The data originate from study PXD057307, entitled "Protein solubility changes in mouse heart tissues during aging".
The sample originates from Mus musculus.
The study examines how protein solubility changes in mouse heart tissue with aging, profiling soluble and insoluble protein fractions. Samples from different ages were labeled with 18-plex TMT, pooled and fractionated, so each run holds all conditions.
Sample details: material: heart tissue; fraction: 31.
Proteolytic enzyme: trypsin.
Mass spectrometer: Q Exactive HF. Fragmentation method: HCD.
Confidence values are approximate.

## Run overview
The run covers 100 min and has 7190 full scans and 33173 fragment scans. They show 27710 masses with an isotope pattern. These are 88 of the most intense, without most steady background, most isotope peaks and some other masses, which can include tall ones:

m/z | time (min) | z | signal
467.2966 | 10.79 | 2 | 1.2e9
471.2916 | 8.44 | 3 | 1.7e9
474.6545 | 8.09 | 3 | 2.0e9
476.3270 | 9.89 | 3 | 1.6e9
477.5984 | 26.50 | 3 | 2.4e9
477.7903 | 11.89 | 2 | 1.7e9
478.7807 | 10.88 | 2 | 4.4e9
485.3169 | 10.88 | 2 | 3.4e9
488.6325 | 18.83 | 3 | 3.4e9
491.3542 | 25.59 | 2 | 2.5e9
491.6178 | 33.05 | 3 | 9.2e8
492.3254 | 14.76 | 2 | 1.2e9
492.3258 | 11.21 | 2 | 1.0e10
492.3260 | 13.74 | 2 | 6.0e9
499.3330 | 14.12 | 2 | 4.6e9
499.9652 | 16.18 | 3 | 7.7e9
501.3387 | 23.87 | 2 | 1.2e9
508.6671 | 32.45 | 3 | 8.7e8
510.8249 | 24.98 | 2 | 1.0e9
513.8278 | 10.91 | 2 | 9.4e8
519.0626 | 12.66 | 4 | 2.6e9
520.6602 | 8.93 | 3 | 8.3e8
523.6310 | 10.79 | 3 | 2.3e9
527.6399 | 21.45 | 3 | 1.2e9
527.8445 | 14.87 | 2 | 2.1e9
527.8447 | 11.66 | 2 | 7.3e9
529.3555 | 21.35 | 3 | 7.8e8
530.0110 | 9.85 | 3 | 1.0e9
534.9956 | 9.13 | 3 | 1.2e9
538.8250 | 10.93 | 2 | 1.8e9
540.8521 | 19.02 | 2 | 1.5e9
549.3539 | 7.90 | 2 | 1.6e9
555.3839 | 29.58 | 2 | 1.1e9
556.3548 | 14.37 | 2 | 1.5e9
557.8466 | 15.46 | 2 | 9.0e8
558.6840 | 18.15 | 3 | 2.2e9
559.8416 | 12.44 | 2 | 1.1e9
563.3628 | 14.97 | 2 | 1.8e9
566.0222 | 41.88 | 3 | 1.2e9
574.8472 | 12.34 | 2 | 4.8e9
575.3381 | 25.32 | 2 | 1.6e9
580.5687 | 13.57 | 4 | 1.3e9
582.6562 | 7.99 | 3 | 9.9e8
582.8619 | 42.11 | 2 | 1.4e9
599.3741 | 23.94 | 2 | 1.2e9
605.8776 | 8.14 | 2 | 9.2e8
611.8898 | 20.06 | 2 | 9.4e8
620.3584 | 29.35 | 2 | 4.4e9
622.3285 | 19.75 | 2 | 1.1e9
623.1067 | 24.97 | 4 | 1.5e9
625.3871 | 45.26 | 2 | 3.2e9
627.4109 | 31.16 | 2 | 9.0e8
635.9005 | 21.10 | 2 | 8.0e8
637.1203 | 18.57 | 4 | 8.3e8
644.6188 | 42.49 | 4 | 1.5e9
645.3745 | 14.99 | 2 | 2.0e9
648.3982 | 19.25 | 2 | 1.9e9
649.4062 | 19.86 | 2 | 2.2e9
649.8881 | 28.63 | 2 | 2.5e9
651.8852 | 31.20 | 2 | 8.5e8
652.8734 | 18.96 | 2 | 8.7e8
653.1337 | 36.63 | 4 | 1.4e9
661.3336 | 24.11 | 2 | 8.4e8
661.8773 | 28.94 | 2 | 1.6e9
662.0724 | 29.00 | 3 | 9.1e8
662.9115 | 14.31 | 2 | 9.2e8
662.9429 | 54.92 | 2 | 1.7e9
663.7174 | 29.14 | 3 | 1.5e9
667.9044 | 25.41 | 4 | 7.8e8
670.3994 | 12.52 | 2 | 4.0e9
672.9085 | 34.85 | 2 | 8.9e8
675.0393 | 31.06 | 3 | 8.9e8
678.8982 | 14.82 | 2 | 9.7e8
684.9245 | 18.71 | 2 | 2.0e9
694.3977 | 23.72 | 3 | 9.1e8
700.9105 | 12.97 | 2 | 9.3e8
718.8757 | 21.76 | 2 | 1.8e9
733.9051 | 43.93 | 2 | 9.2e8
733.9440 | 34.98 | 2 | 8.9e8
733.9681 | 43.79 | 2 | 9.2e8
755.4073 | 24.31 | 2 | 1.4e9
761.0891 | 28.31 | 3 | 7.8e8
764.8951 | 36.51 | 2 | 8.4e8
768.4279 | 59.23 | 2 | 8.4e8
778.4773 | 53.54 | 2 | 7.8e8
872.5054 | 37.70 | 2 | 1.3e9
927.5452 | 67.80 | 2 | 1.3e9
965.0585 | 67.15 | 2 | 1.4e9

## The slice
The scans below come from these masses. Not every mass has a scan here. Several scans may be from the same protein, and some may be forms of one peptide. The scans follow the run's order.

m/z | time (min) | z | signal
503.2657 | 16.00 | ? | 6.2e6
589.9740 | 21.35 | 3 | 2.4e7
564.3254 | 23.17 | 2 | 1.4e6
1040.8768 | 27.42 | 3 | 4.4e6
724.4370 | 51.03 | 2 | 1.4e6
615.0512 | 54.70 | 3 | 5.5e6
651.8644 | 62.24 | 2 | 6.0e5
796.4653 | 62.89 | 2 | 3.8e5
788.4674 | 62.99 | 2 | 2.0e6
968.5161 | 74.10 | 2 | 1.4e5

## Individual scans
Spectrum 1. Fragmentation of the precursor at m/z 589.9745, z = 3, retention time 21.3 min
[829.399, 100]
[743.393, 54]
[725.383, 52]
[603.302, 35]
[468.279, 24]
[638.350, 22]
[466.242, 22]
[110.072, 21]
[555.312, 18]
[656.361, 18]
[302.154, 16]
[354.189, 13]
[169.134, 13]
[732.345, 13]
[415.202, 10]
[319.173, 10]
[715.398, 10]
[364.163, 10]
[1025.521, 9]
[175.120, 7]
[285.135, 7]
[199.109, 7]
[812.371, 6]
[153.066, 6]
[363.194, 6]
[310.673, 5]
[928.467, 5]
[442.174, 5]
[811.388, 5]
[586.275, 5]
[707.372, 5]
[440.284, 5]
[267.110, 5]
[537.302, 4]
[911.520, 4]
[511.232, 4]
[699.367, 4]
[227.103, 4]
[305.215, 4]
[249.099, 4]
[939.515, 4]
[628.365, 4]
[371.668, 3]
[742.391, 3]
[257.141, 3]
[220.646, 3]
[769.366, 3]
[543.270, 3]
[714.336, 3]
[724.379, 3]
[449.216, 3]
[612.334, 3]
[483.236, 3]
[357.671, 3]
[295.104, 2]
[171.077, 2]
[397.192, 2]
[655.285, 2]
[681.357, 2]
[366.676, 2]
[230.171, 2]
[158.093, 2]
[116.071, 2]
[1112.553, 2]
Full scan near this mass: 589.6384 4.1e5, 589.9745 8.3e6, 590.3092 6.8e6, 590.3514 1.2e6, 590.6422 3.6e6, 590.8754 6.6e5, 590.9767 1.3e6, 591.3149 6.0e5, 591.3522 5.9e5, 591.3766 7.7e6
Possible identities: {"(+304.21)-YSTSPVPEHFGSR": "firm"}
Protein: RelA-associated inhibitor (Ppp1r13l, Q5I1X5)
Ion assignments:
[829.399, 100] y_7
[743.393, 54] b_4
[725.383, 52] none
[603.302, 35] y_5
[468.279, 24] b_1
[638.350, 22] b_3-H2O
[466.242, 22] y_4
[110.072, 21] imm H
[555.312, 18] b_2
[656.361, 18] b_3
[302.154, 16] y_5++
[354.189, 13] none
[169.134, 13] none
[732.345, 13] y_6
[415.202, 10] y_7++
[319.173, 10] y_3
[715.398, 10] a_4
[364.163, 10] int PEH
[1025.521, 9] y_9
[175.120, 7] y_1
[285.135, 7] int HF
[199.109, 7] int PE-CO
[812.371, 6] y_7-NH3
[153.066, 6] none
[363.194, 6] none
[310.673, 5] none
[928.467, 5] y_8
[442.174, 5] none
[811.388, 5] y_7-H2O
[586.275, 5] y_5-NH3
[707.372, 5] none
[440.284, 5] a_1
[267.110, 5] int EH
[537.302, 4] b_2-H2O
[911.520, 4] a_6
[511.232, 4] int PEHF
[699.367, 4] none
[227.103, 4] int PE
[305.215, 4] cleaved tag
[249.099, 4] int EH-H2O
[939.515, 4] b_6
[628.365, 4] a_3
[371.668, 3] none
[742.391, 3] none
[257.141, 3] int HF-CO
[220.646, 3] none
[769.366, 3] none
[543.270, 3] none
[714.336, 3] y_6-H2O
[724.379, 3] none
[449.216, 3] y_4-NH3
[612.334, 3] none
[483.236, 3] none
[357.671, 3] y_6-H2O++
[295.104, 2] none
[171.077, 2] none
[397.192, 2] none
[655.285, 2] int PEHFGS
[681.357, 2] none
[366.676, 2] y_6++
[230.171, 2] none
[158.093, 2] y_1-NH3
[116.071, 2] none
[1112.553, 2] y_10

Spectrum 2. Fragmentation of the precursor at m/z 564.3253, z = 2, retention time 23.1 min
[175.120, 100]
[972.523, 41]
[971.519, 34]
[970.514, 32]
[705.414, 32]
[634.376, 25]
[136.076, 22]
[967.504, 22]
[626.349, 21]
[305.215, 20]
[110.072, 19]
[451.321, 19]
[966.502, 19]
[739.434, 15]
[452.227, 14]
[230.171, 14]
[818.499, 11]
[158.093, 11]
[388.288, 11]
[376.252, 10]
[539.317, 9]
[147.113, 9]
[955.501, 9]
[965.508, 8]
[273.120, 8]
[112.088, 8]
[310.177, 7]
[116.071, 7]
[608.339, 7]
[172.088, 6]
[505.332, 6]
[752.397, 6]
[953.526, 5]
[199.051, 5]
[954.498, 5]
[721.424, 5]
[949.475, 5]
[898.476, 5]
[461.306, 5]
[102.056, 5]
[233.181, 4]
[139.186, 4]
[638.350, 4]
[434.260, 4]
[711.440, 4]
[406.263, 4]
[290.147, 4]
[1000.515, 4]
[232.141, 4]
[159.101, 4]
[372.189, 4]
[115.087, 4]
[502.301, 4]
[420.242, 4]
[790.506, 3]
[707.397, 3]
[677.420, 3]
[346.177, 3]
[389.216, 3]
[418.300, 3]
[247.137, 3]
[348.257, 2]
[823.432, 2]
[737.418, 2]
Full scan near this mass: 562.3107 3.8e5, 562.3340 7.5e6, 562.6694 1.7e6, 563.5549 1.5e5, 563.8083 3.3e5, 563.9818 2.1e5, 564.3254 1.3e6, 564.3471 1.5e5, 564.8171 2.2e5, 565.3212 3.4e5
Possible identities: {"(+304.21)-AYSLVDR": "firm"}
Protein: Ecotropic viral integration site 5 protein (Evi5, P97366)
Ion assignments:
[175.120, 100] y_1
[972.523, 41] none
[971.519, 34] none
[970.514, 32] none
[705.414, 32] none
[634.376, 25] none
[136.076, 22] imm Y
[967.504, 22] none
[626.349, 21] b_3
[305.215, 20] cleaved tag
[110.072, 19] none
[451.321, 19] none
[966.502, 19] none
[739.434, 15] b_4
[452.227, 14] none
[230.171, 14] none
[818.499, 11] none
[158.093, 11] y_1-NH3
[388.288, 11] none
[376.252, 10] b_1
[539.317, 9] b_2
[147.113, 9] none
[955.501, 9] none
[965.508, 8] none
[273.120, 8] y_2-NH3
[112.088, 8] imm R-NH3
[310.177, 7] none
[116.071, 7] none
[608.339, 7] b_3-H2O
[172.088, 6] none
[505.332, 6] none
[752.397, 6] y_6
[953.526, 5] b_6
[199.051, 5] none
[954.498, 5] none
[721.424, 5] b_4-H2O
[949.475, 5] none
[898.476, 5] none
[461.306, 5] none
[102.056, 5] none
[233.181, 4] none
[139.186, 4] none
[638.350, 4] none
[434.260, 4] none
[711.440, 4] a_4
[406.263, 4] none
[290.147, 4] y_2
[1000.515, 4] none
[232.141, 4] none
[159.101, 4] none
[372.189, 4] y_3-NH3
[115.087, 4] none
[502.301, 4] y_4
[420.242, 4] none
[790.506, 3] none
[707.397, 3] none
[677.420, 3] none
[346.177, 3] none
[389.216, 3] y_3
[418.300, 3] none
[247.137, 3] none
[348.257, 2] a_1
[823.432, 2] none
[737.418, 2] none

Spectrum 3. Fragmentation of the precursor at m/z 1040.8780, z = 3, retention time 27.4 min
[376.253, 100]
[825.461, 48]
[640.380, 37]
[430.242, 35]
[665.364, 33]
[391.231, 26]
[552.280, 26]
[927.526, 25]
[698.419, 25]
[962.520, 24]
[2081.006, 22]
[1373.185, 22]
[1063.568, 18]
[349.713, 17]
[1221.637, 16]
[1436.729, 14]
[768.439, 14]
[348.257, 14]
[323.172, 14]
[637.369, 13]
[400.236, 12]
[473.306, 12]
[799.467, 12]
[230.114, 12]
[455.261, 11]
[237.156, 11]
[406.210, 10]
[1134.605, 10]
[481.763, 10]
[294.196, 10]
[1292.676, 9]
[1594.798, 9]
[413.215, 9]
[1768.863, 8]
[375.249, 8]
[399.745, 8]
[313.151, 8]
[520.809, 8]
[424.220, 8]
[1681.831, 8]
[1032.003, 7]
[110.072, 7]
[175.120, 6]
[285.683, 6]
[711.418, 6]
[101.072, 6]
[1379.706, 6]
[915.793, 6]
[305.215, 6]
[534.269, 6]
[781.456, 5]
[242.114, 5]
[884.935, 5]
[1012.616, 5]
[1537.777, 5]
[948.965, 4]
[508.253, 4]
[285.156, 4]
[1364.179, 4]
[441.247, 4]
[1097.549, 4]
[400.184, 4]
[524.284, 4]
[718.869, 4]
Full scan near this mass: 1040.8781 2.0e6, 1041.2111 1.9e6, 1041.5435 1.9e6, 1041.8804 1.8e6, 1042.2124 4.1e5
Possible identities: {"(+304.21)-APPQTQLPSGASSGTGSASATHGGAPLPGTR": "firm"}
Protein: Large proline-rich protein BAG6 (Bag6, Q9Z1R2)
Ion assignments:
[376.253, 100] b_1
[825.461, 48] y_9
[640.380, 37] y_6
[430.242, 35] y_4
[665.364, 33] int PPQTQL
[391.231, 26] none
[552.280, 26] int PPQTQ
[927.526, 25] b_6
[698.419, 25] b_4
[962.520, 24] y_10
[2081.006, 22] y_24
[1373.185, 22] y_30++
[1063.568, 18] y_11
[349.713, 17] none
[1221.637, 16] y_13
[1436.729, 14] y_16
[768.439, 14] y_8
[348.257, 14] a_1
[323.172, 14] int PPQ
[637.369, 13] none
[400.236, 12] none
[473.306, 12] b_2
[799.467, 12] b_5
[230.114, 12] int QT
[455.261, 11] none
[237.156, 11] none
[406.210, 10] none
[1134.605, 10] y_12
[481.763, 10] y_10++
[294.196, 10] none
[1292.676, 9] y_14
[1594.798, 9] y_18
[413.215, 9] y_4-NH3
[1768.863, 8] y_20
[375.249, 8] none
[399.745, 8] none
[313.151, 8] int PSGA
[520.809, 8] none
[424.220, 8] int PPQT
[1681.831, 8] y_19
[1032.003, 7] y_24-H2O++
[110.072, 7] imm H
[175.120, 6] y_1
[285.683, 6] none
[711.418, 6] y_7
[101.072, 6] imm Q
[1379.706, 6] y_15
[915.793, 6] y_30+++
[305.215, 6] cleaved tag
[534.269, 6] none
[781.456, 5] b_5-H2O
[242.114, 5] int PSG
[884.935, 5] y_20++
[1012.616, 5] none
[1537.777, 5] y_17
[948.965, 4] y_22++
[508.253, 4] none
[285.156, 4] none
[1364.179, 4] y_30-H2O++
[441.247, 4] none
[1097.549, 4] y_25++
[400.184, 4] int PSGAS
[524.284, 4] none
[718.869, 4] y_16++

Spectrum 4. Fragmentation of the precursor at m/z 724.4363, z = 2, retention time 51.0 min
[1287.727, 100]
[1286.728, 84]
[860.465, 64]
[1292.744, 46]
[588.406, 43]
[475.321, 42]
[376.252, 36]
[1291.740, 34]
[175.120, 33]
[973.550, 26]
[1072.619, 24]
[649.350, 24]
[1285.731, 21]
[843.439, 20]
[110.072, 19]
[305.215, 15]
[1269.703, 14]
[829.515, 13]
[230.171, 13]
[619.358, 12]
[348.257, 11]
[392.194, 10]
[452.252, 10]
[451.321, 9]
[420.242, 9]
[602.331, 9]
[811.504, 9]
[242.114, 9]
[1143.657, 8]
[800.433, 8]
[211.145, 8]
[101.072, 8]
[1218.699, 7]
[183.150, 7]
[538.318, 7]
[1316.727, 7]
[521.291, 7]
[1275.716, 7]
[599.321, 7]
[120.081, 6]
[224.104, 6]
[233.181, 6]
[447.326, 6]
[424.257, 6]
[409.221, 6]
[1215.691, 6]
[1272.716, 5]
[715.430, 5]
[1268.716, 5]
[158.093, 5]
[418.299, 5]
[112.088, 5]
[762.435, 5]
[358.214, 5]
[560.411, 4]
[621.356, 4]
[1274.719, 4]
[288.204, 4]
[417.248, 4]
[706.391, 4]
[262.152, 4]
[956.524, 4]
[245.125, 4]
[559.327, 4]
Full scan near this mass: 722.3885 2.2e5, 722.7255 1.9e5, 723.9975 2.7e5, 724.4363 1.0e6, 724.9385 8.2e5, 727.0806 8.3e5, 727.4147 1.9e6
Possible identities: {"(+304.21)-AVLPGSPIFSR": "firm"}
Protein: RelA-associated inhibitor (Ppp1r13l, Q5I1X5)
Ion assignments:
[1287.727, 100] none
[1286.728, 84] none
[860.465, 64] y_8
[1292.744, 46] none
[588.406, 43] b_3
[475.321, 42] b_2
[376.252, 36] b_1
[1291.740, 34] none
[175.120, 33] y_1
[973.550, 26] y_9
[1072.619, 24] y_10
[649.350, 24] none
[1285.731, 21] none
[843.439, 20] y_8-NH3
[110.072, 19] none
[305.215, 15] cleaved tag
[1269.703, 14] none
[829.515, 13] b_6
[230.171, 13] none
[619.358, 12] y_5
[348.257, 11] a_1
[392.194, 10] y_3-NH3
[452.252, 10] int PGSPI
[451.321, 9] none
[420.242, 9] none
[602.331, 9] y_5-NH3
[811.504, 9] b_6-H2O
[242.114, 9] int PGS
[1143.657, 8] none
[800.433, 8] none
[211.145, 8] int LP
[101.072, 8] none
[1218.699, 7] none
[183.150, 7] int LP-CO
[538.318, 7] none
[1316.727, 7] none
[521.291, 7] none
[1275.716, 7] none
[599.321, 7] int PGSPIF
[120.081, 6] imm F
[224.104, 6] int PGS-H2O
[233.181, 6] none
[447.326, 6] a_2
[424.257, 6] none
[409.221, 6] y_3
[1215.691, 6] none
[1272.716, 5] none
[715.430, 5] precursor-H2O++
[1268.716, 5] none
[158.093, 5] y_1-NH3
[418.299, 5] none
[112.088, 5] imm R-NH3
[762.435, 5] none
[358.214, 5] int PIF
[560.411, 4] a_3
[621.356, 4] none
[1274.719, 4] none
[288.204, 4] none
[417.248, 4] none
[706.391, 4] y_6
[262.152, 4] y_2
[956.524, 4] y_9-NH3
[245.125, 4] y_2-NH3
[559.327, 4] none

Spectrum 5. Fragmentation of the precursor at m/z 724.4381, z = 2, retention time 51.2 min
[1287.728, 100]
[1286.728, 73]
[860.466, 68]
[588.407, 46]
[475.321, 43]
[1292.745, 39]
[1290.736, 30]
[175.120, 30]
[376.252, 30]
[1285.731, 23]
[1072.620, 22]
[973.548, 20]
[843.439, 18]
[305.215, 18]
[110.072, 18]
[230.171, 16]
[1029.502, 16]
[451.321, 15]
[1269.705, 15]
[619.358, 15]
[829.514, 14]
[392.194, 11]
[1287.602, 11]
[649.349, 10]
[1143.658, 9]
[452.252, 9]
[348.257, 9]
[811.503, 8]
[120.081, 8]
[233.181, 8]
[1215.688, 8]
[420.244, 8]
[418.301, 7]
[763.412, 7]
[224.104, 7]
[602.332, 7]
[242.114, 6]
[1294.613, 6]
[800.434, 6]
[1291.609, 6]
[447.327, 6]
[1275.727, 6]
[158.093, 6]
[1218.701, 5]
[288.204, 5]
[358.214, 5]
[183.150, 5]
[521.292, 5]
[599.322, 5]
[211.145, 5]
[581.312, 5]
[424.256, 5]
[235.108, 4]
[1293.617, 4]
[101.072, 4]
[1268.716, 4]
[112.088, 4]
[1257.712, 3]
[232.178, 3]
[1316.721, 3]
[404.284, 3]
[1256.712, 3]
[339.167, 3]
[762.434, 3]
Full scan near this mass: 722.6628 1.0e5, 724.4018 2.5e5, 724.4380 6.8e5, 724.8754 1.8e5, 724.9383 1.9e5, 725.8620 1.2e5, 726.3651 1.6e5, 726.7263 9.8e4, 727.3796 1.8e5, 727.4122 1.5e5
Same precursor as scan 4 and at about the same time. The peaks in common include that scan's b_2, b_3, b_6, y_1, y_5, y_8, y_9 and y_10.
Possible identities: {"(+304.21)-AVLPGSPIFSR": "firm"}
Protein: RelA-associated inhibitor (Ppp1r13l, Q5I1X5)
Ion assignments:
[1287.728, 100] none
[1286.728, 73] none
[860.466, 68] y_8
[588.407, 46] b_3
[475.321, 43] b_2
[1292.745, 39] none
[1290.736, 30] none
[175.120, 30] y_1
[376.252, 30] b_1
[1285.731, 23] none
[1072.620, 22] y_10
[973.548, 20] y_9
[843.439, 18] y_8-NH3
[305.215, 18] cleaved tag
[110.072, 18] none
[230.171, 16] none
[1029.502, 16] none
[451.321, 15] none
[1269.705, 15] none
[619.358, 15] y_5
[829.514, 14] b_6
[392.194, 11] y_3-NH3
[1287.602, 11] none
[649.349, 10] none
[1143.658, 9] none
[452.252, 9] int PGSPI
[348.257, 9] a_1
[811.503, 8] b_6-H2O
[120.081, 8] imm F
[233.181, 8] none
[1215.688, 8] none
[420.244, 8] none
[418.301, 7] none
[763.412, 7] y_7
[224.104, 7] int PGS-H2O
[602.332, 7] y_5-NH3
[242.114, 6] int PGS
[1294.613, 6] none
[800.434, 6] none
[1291.609, 6] none
[447.327, 6] a_2
[1275.727, 6] none
[158.093, 6] y_1-NH3
[1218.701, 5] none
[288.204, 5] none
[358.214, 5] int PIF
[183.150, 5] none
[521.292, 5] none
[599.322, 5] int PGSPIF
[211.145, 5] none
[581.312, 5] none
[424.256, 5] none
[235.108, 4] none
[1293.617, 4] none
[101.072, 4] none
[1268.716, 4] none
[112.088, 4] imm R-NH3
[1257.712, 3] none
[232.178, 3] none
[1316.721, 3] none
[404.284, 3] none
[1256.712, 3] none
[339.167, 3] int PGSP
[762.434, 3] none

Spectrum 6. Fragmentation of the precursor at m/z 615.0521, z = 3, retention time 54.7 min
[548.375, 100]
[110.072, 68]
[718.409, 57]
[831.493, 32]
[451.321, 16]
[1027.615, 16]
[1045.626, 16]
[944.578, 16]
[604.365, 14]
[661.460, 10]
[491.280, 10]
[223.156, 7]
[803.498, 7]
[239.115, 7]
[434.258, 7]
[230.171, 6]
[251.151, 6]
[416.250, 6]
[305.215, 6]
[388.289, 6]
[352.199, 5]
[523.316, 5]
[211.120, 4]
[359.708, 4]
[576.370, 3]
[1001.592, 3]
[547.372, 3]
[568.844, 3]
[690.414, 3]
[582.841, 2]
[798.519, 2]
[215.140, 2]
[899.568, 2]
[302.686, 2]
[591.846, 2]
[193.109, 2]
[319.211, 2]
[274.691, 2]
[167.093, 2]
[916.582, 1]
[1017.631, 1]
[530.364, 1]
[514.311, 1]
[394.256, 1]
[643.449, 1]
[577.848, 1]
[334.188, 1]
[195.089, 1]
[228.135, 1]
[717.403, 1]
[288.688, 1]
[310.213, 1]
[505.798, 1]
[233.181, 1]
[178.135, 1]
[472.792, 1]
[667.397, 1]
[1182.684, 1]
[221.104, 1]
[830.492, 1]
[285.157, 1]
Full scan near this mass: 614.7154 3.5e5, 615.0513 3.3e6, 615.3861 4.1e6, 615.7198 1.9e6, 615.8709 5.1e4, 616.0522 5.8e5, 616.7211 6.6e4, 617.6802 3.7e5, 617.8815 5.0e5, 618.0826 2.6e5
Possible identities: {"(+304.21)-EGINILTHLPK(+304.21)": "firm"}
Protein: Complement C5 (C5, P06684)
Ion assignments:
[548.375, 100] y_2
[110.072, 68] imm H
[718.409, 57] b_4
[831.493, 32] b_5
[451.321, 16] y_1
[1027.615, 16] b_7-H2O
[1045.626, 16] b_7
[944.578, 16] b_6
[604.365, 14] b_3
[661.460, 10] y_3
[491.280, 10] b_2
[223.156, 7] int HL-CO
[803.498, 7] a_5
[239.115, 7] int TH
[434.258, 7] b_1
[230.171, 6] none
[251.151, 6] int HL
[416.250, 6] none
[305.215, 6] cleaved tag
[388.289, 6] none
[352.199, 5] int LTH
[523.316, 5] none
[211.120, 4] int TH-CO
[359.708, 4] none
[576.370, 3] a_3
[1001.592, 3] none
[547.372, 3] none
[568.844, 3] none
[690.414, 3] a_4
[582.841, 2] b_8-H2O++
[798.519, 2] y_4
[215.140, 2] int LT
[899.568, 2] y_5
[302.686, 2] none
[591.846, 2] b_8++
[193.109, 2] none
[319.211, 2] none
[274.691, 2] y_2++
[167.093, 2] none
[916.582, 1] a_6
[1017.631, 1] a_7
[530.364, 1] y_2-H2O
[514.311, 1] none
[394.256, 1] none
[643.449, 1] y_3-H2O
[577.848, 1] none
[334.188, 1] int LTH-H2O
[195.089, 1] none
[228.135, 1] int IN
[717.403, 1] none
[288.688, 1] none
[310.213, 1] none
[505.798, 1] none
[233.181, 1] none
[178.135, 1] none
[472.792, 1] none
[667.397, 1] none
[1182.684, 1] b_8
[221.104, 1] int TH-H2O
[830.492, 1] none
[285.157, 1] int GIN

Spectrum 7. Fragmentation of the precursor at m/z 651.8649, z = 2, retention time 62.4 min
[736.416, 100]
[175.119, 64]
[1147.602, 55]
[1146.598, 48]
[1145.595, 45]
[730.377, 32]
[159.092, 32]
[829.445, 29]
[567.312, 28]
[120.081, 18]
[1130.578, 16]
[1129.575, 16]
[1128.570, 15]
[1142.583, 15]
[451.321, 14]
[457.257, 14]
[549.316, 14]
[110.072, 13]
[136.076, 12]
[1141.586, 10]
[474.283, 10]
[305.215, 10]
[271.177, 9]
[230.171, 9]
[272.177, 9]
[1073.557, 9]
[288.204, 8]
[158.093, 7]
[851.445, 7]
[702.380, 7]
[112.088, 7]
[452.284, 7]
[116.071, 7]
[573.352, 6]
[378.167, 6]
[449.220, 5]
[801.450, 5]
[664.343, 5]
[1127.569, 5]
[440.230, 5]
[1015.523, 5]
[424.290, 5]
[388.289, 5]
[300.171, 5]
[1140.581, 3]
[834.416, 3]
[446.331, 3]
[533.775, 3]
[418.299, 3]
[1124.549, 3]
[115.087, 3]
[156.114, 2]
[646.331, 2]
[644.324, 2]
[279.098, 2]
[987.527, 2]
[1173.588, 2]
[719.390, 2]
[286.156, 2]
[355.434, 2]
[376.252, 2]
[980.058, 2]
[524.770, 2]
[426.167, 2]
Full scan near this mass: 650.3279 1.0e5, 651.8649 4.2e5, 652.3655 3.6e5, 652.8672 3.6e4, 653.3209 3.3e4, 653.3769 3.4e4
Possible identities: {"(+304.21)-FDYVWLR": "firm"}
Protein: Trimethyllysine dioxygenase, mitochondrial (Tmlhe, Q91ZE0)
Ion assignments:
[736.416, 100] y_5
[175.119, 64] y_1
[1147.602, 55] none
[1146.598, 48] none
[1145.595, 45] none
[730.377, 32] b_3
[159.092, 32] imm W
[829.445, 29] b_4
[567.312, 28] b_2
[120.081, 18] imm F
[1130.578, 16] none
[1129.575, 16] none
[1128.570, 15] none
[1142.583, 15] none
[451.321, 14] none
[457.257, 14] y_3-NH3
[549.316, 14] none
[110.072, 13] none
[136.076, 12] imm Y
[1141.586, 10] none
[474.283, 10] y_3
[305.215, 10] cleaved tag
[271.177, 9] y_2-NH3
[230.171, 9] none
[272.177, 9] int WL-CO
[1073.557, 9] none
[288.204, 8] y_2
[158.093, 7] y_1-NH3
[851.445, 7] y_6
[702.380, 7] a_3
[112.088, 7] imm R-NH3
[452.284, 7] b_1
[116.071, 7] none
[573.352, 6] y_4
[378.167, 6] int DYV
[449.220, 5] int YVW
[801.450, 5] a_4
[664.343, 5] none
[1127.569, 5] none
[440.230, 5] none
[1015.523, 5] b_5
[424.290, 5] a_1
[388.289, 5] none
[300.171, 5] int WL
[1140.581, 3] none
[834.416, 3] y_6-NH3
[446.331, 3] none
[533.775, 3] none
[418.299, 3] none
[1124.549, 3] none
[115.087, 3] none
[156.114, 2] none
[646.331, 2] none
[644.324, 2] none
[279.098, 2] int DY
[987.527, 2] a_5
[1173.588, 2] none
[719.390, 2] y_5-NH3
[286.156, 2] int VW
[355.434, 2] none
[376.252, 2] none
[980.058, 2] none
[524.770, 2] none
[426.167, 2] none

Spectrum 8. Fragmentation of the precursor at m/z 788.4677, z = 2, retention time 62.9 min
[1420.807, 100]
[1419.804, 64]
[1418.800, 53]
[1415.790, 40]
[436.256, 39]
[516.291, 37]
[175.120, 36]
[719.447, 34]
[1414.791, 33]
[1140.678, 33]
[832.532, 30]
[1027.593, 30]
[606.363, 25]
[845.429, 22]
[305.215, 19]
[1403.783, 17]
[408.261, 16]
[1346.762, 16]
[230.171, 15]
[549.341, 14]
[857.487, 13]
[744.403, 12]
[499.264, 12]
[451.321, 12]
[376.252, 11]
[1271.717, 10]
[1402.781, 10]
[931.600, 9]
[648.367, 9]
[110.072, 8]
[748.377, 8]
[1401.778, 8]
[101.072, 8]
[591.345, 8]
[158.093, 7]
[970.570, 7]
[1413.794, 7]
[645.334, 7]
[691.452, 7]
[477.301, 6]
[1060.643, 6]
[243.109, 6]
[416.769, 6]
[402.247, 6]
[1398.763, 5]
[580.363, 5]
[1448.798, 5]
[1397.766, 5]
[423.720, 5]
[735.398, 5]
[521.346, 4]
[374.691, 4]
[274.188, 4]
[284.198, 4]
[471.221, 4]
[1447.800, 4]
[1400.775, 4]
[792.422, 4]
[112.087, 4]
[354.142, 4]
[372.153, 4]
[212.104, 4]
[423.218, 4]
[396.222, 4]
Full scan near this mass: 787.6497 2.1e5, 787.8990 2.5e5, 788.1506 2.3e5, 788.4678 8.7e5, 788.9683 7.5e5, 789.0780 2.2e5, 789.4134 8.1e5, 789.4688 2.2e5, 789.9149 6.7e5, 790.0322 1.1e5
Possible identities: {"(+304.21)-MLGILVENQVR": "firm"}
Protein: D-glutamate cyclase, mitochondrial (Dglucy, Q8BH86)
Ion assignments:
[1420.807, 100] none
[1419.804, 64] none
[1418.800, 53] none
[1415.790, 40] none
[436.256, 39] b_1
[516.291, 37] y_4
[175.120, 36] y_1
[719.447, 34] b_4
[1414.791, 33] none
[1140.678, 33] y_10
[832.532, 30] b_5
[1027.593, 30] y_9
[606.363, 25] b_3
[845.429, 22] none
[305.215, 19] cleaved tag
[1403.783, 17] none
[408.261, 16] a_1
[1346.762, 16] none
[230.171, 15] none
[549.341, 14] b_2
[857.487, 13] y_7
[744.403, 12] y_6
[499.264, 12] y_4-NH3
[451.321, 12] none
[376.252, 11] none
[1271.717, 10] none
[1402.781, 10] none
[931.600, 9] b_6
[648.367, 9] none
[110.072, 8] none
[748.377, 8] none
[1401.778, 8] none
[101.072, 8] imm Q
[591.345, 8] none
[158.093, 7] y_1-NH3
[970.570, 7] y_8
[1413.794, 7] none
[645.334, 7] y_5
[691.452, 7] a_4
[477.301, 6] none
[1060.643, 6] b_7
[243.109, 6] none
[416.769, 6] none
[402.247, 6] y_3
[1398.763, 5] none
[580.363, 5] none
[1448.798, 5] none
[1397.766, 5] none
[423.720, 5] none
[735.398, 5] none
[521.346, 4] a_2
[374.691, 4] none
[274.188, 4] y_2
[284.198, 4] int LGI
[471.221, 4] int VENQ
[1447.800, 4] none
[1400.775, 4] none
[792.422, 4] none
[112.087, 4] imm R-NH3
[354.142, 4] int ENQ-H2O
[372.153, 4] int ENQ
[212.104, 4] none
[423.218, 4] none
[396.222, 4] none

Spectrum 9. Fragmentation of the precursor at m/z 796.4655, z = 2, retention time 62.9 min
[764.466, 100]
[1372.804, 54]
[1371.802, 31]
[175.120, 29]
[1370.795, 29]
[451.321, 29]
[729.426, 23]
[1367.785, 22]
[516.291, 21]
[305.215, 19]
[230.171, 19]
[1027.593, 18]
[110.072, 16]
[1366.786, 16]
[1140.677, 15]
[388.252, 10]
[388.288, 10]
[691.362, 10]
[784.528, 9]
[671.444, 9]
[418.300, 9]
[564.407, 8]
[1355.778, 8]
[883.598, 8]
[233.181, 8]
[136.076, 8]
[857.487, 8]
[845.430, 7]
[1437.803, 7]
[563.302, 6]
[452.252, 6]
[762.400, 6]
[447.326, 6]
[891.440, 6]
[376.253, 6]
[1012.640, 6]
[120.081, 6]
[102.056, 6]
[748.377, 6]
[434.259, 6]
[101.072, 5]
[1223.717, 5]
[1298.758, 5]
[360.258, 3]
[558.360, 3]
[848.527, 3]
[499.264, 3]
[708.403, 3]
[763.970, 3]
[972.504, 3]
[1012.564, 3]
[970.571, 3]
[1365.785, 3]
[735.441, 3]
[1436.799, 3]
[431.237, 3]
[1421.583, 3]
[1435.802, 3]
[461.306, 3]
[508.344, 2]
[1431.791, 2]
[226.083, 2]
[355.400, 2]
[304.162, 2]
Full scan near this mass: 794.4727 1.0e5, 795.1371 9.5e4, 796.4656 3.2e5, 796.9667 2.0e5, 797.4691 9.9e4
Compared with scan 8, this peptide measures about 16.00 Da heavier. The peaks in common include scan 8's y_1, y_4, y_7, y_8, y_9 and y_10. Moved by the same mass: that scan's b_1 to 452.252, b_4 to 735.441, b_5 to 848.527.
Possible identities: {"(+304.21)-M(+15.99)LGILVENQVR": "firm"}
Protein: D-glutamate cyclase, mitochondrial (Dglucy, Q8BH86)
Ion assignments:
[764.466, 100] precursor-CH4SO++
[1372.804, 54] none
[1371.802, 31] none
[175.120, 29] y_1
[1370.795, 29] none
[451.321, 29] none
[729.426, 23] none
[1367.785, 22] none
[516.291, 21] y_4
[305.215, 19] cleaved tag
[230.171, 19] none
[1027.593, 18] y_9
[110.072, 16] none
[1366.786, 16] none
[1140.677, 15] y_10
[388.252, 10] none
[388.288, 10] none
[691.362, 10] none
[784.528, 9] b_5-CH4SO
[671.444, 9] b_4-CH4SO
[418.300, 9] none
[564.407, 8] none
[1355.778, 8] none
[883.598, 8] b_6-CH4SO
[233.181, 8] none
[136.076, 8] none
[857.487, 8] y_7
[845.430, 7] none
[1437.803, 7] none
[563.302, 6] none
[452.252, 6] b_1
[762.400, 6] none
[447.326, 6] none
[891.440, 6] none
[376.253, 6] none
[1012.640, 6] b_7-CH4SO
[120.081, 6] none
[102.056, 6] imm E
[748.377, 6] none
[434.259, 6] none
[101.072, 5] imm Q
[1223.717, 5] none
[1298.758, 5] none
[360.258, 3] none
[558.360, 3] b_3-CH4SO
[848.527, 3] b_5
[499.264, 3] y_4-NH3
[708.403, 3] none
[763.970, 3] none
[972.504, 3] none
[1012.564, 3] none
[970.571, 3] y_8
[1365.785, 3] none
[735.441, 3] b_4
[1436.799, 3] none
[431.237, 3] none
[1421.583, 3] none
[1435.802, 3] none
[461.306, 3] none
[508.344, 2] none
[1431.791, 2] none
[226.083, 2] none
[355.400, 2] none
[304.162, 2] none

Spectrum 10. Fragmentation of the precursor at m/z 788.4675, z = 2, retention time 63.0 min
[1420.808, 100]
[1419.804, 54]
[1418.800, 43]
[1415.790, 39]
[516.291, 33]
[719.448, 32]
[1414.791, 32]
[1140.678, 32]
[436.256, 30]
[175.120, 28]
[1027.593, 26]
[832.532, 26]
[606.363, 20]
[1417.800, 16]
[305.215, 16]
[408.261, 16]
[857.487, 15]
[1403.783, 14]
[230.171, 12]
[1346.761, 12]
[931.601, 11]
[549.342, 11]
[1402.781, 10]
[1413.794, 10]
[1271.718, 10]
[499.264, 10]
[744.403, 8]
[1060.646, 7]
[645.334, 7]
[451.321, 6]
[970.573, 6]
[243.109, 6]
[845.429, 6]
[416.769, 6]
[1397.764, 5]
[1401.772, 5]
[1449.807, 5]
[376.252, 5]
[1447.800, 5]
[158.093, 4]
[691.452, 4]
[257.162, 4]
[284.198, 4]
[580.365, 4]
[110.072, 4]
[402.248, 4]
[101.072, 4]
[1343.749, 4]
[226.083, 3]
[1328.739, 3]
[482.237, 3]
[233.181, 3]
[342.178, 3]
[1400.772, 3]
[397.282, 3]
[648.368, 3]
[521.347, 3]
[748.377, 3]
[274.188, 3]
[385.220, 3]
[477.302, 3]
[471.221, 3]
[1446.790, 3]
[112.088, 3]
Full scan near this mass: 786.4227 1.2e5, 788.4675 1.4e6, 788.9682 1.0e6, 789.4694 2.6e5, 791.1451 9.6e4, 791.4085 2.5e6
Same precursor as scan 8 and at about the same time. Shared peaks include scan 8's y_3, y_4, y_5, y_6, y_7, y_8, y_9 and y_10.
Possible identities: {"(+304.21)-MLGILVENQVR": "firm"}
Protein: D-glutamate cyclase, mitochondrial (Dglucy, Q8BH86)
Ion assignments:
[1420.808, 100] none
[1419.804, 54] none
[1418.800, 43] none
[1415.790, 39] none
[516.291, 33] y_4
[719.448, 32] b_4
[1414.791, 32] none
[1140.678, 32] y_10
[436.256, 30] b_1
[175.120, 28] y_1
[1027.593, 26] y_9
[832.532, 26] b_5
[606.363, 20] b_3
[1417.800, 16] none
[305.215, 16] cleaved tag
[408.261, 16] a_1
[857.487, 15] y_7
[1403.783, 14] none
[230.171, 12] none
[1346.761, 12] none
[931.601, 11] b_6
[549.342, 11] b_2
[1402.781, 10] none
[1413.794, 10] none
[1271.718, 10] none
[499.264, 10] y_4-NH3
[744.403, 8] y_6
[1060.646, 7] b_7
[645.334, 7] y_5
[451.321, 6] none
[970.573, 6] y_8
[243.109, 6] int NQ
[845.429, 6] none
[416.769, 6] none
[1397.764, 5] none
[1401.772, 5] none
[1449.807, 5] none
[376.252, 5] none
[1447.800, 5] none
[158.093, 4] y_1-NH3
[691.452, 4] a_4
[257.162, 4] y_2-NH3
[284.198, 4] int LGI
[580.365, 4] none
[110.072, 4] none
[402.248, 4] y_3
[101.072, 4] imm Q
[1343.749, 4] none
[226.083, 3] none
[1328.739, 3] none
[482.237, 3] none
[233.181, 3] none
[342.178, 3] int NQV
[1400.772, 3] none
[397.282, 3] int LGIL
[648.368, 3] none
[521.347, 3] a_2
[748.377, 3] none
[274.188, 3] y_2
[385.220, 3] y_3-NH3
[477.302, 3] none
[471.221, 3] int VENQ
[1446.790, 3] none
[112.088, 3] imm R-NH3

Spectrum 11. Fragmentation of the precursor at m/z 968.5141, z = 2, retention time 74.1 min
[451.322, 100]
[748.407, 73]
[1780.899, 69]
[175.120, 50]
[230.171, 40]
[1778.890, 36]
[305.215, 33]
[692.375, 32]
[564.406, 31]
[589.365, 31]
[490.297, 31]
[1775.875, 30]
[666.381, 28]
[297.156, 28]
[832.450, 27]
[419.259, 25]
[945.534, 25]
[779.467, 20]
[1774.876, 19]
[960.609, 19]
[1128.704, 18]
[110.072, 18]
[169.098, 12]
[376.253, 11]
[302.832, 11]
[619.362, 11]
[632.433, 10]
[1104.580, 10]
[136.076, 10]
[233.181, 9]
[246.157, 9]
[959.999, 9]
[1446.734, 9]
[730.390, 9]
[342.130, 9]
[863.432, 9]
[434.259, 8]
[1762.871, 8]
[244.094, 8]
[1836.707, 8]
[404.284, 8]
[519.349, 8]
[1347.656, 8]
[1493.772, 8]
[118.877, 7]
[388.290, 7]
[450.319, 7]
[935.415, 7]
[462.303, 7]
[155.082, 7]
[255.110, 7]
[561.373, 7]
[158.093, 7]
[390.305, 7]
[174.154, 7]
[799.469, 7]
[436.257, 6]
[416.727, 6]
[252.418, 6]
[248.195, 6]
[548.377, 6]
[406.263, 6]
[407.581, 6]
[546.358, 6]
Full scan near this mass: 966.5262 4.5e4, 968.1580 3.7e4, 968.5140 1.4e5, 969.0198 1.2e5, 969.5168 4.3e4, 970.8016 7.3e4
Possible identities: {"(+304.21)-NAVNELQDELMSIR": "firm"}
Protein: Ecotropic viral integration site 5 protein (Evi5, P97366)
Ion assignments:
[451.322, 100] none
[748.407, 73] y_6
[1780.899, 69] none
[175.120, 50] y_1
[230.171, 40] none
[1778.890, 36] none
[305.215, 33] cleaved tag
[692.375, 32] none
[564.406, 31] none
[589.365, 31] b_3
[490.297, 31] b_2
[1775.875, 30] none
[666.381, 28] none
[297.156, 28] none
[832.450, 27] b_5
[419.259, 25] b_1
[945.534, 25] b_6
[779.467, 20] none
[1774.876, 19] none
[960.609, 19] none
[1128.704, 18] none
[110.072, 18] none
[169.098, 12] none
[376.253, 11] none
[302.832, 11] none
[619.362, 11] y_5
[632.433, 10] none
[1104.580, 10] y_9
[136.076, 10] none
[233.181, 9] none
[246.157, 9] none
[959.999, 9] precursor-NH3++
[1446.734, 9] y_12
[730.390, 9] y_6-H2O
[342.130, 9] none
[863.432, 9] y_7
[434.259, 8] none
[1762.871, 8] none
[244.094, 8] none
[1836.707, 8] none
[404.284, 8] none
[519.349, 8] none
[1347.656, 8] y_11
[1493.772, 8] none
[118.877, 7] none
[388.290, 7] none
[450.319, 7] none
[935.415, 7] none
[462.303, 7] a_2
[155.082, 7] none
[255.110, 7] none
[561.373, 7] a_3
[158.093, 7] y_1-NH3
[390.305, 7] none
[174.154, 7] none
[799.469, 7] none
[436.257, 6] none
[416.727, 6] none
[252.418, 6] none
[248.195, 6] none
[548.377, 6] none
[406.263, 6] none
[407.581, 6] none
[546.358, 6] none

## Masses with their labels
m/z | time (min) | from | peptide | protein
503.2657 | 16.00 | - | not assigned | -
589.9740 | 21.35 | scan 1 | (+304.21)-YSTSPVPEHFGSR | Ppp1r13l
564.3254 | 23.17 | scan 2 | (+304.21)-AYSLVDR | Evi5
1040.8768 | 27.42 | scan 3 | (+304.21)-APPQTQLPSGASSGTGSASATHGGAPLPGTR | Bag6
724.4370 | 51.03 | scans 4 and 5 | (+304.21)-AVLPGSPIFSR | Ppp1r13l
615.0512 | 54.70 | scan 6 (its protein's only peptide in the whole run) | (+304.21)-EGINILTHLPK(+304.21) | C5 (rests on one peptide)
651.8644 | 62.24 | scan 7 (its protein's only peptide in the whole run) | (+304.21)-FDYVWLR | Tmlhe (rests on one peptide)
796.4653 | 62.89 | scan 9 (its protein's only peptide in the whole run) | (+304.21)-M(+15.99)LGILVENQVR | Dglucy (rests on one peptide)
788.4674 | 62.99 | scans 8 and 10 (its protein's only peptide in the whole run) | (+304.21)-MLGILVENQVR | Dglucy (rests on one peptide)
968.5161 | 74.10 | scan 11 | (+304.21)-NAVNELQDELMSIR | Evi5

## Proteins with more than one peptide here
- Scans 1, 4 and 5: 2 peptides of RelA-associated inhibitor (Ppp1r13l, Q5I1X5). These scans cover residues 70-82 and 389-399 of its 824 residues.
- Scans 2 and 11: 2 peptides of Ecotropic viral integration site 5 protein (Evi5, P97366). These scans cover residues 233-239 and 557-570 of its 809 residues.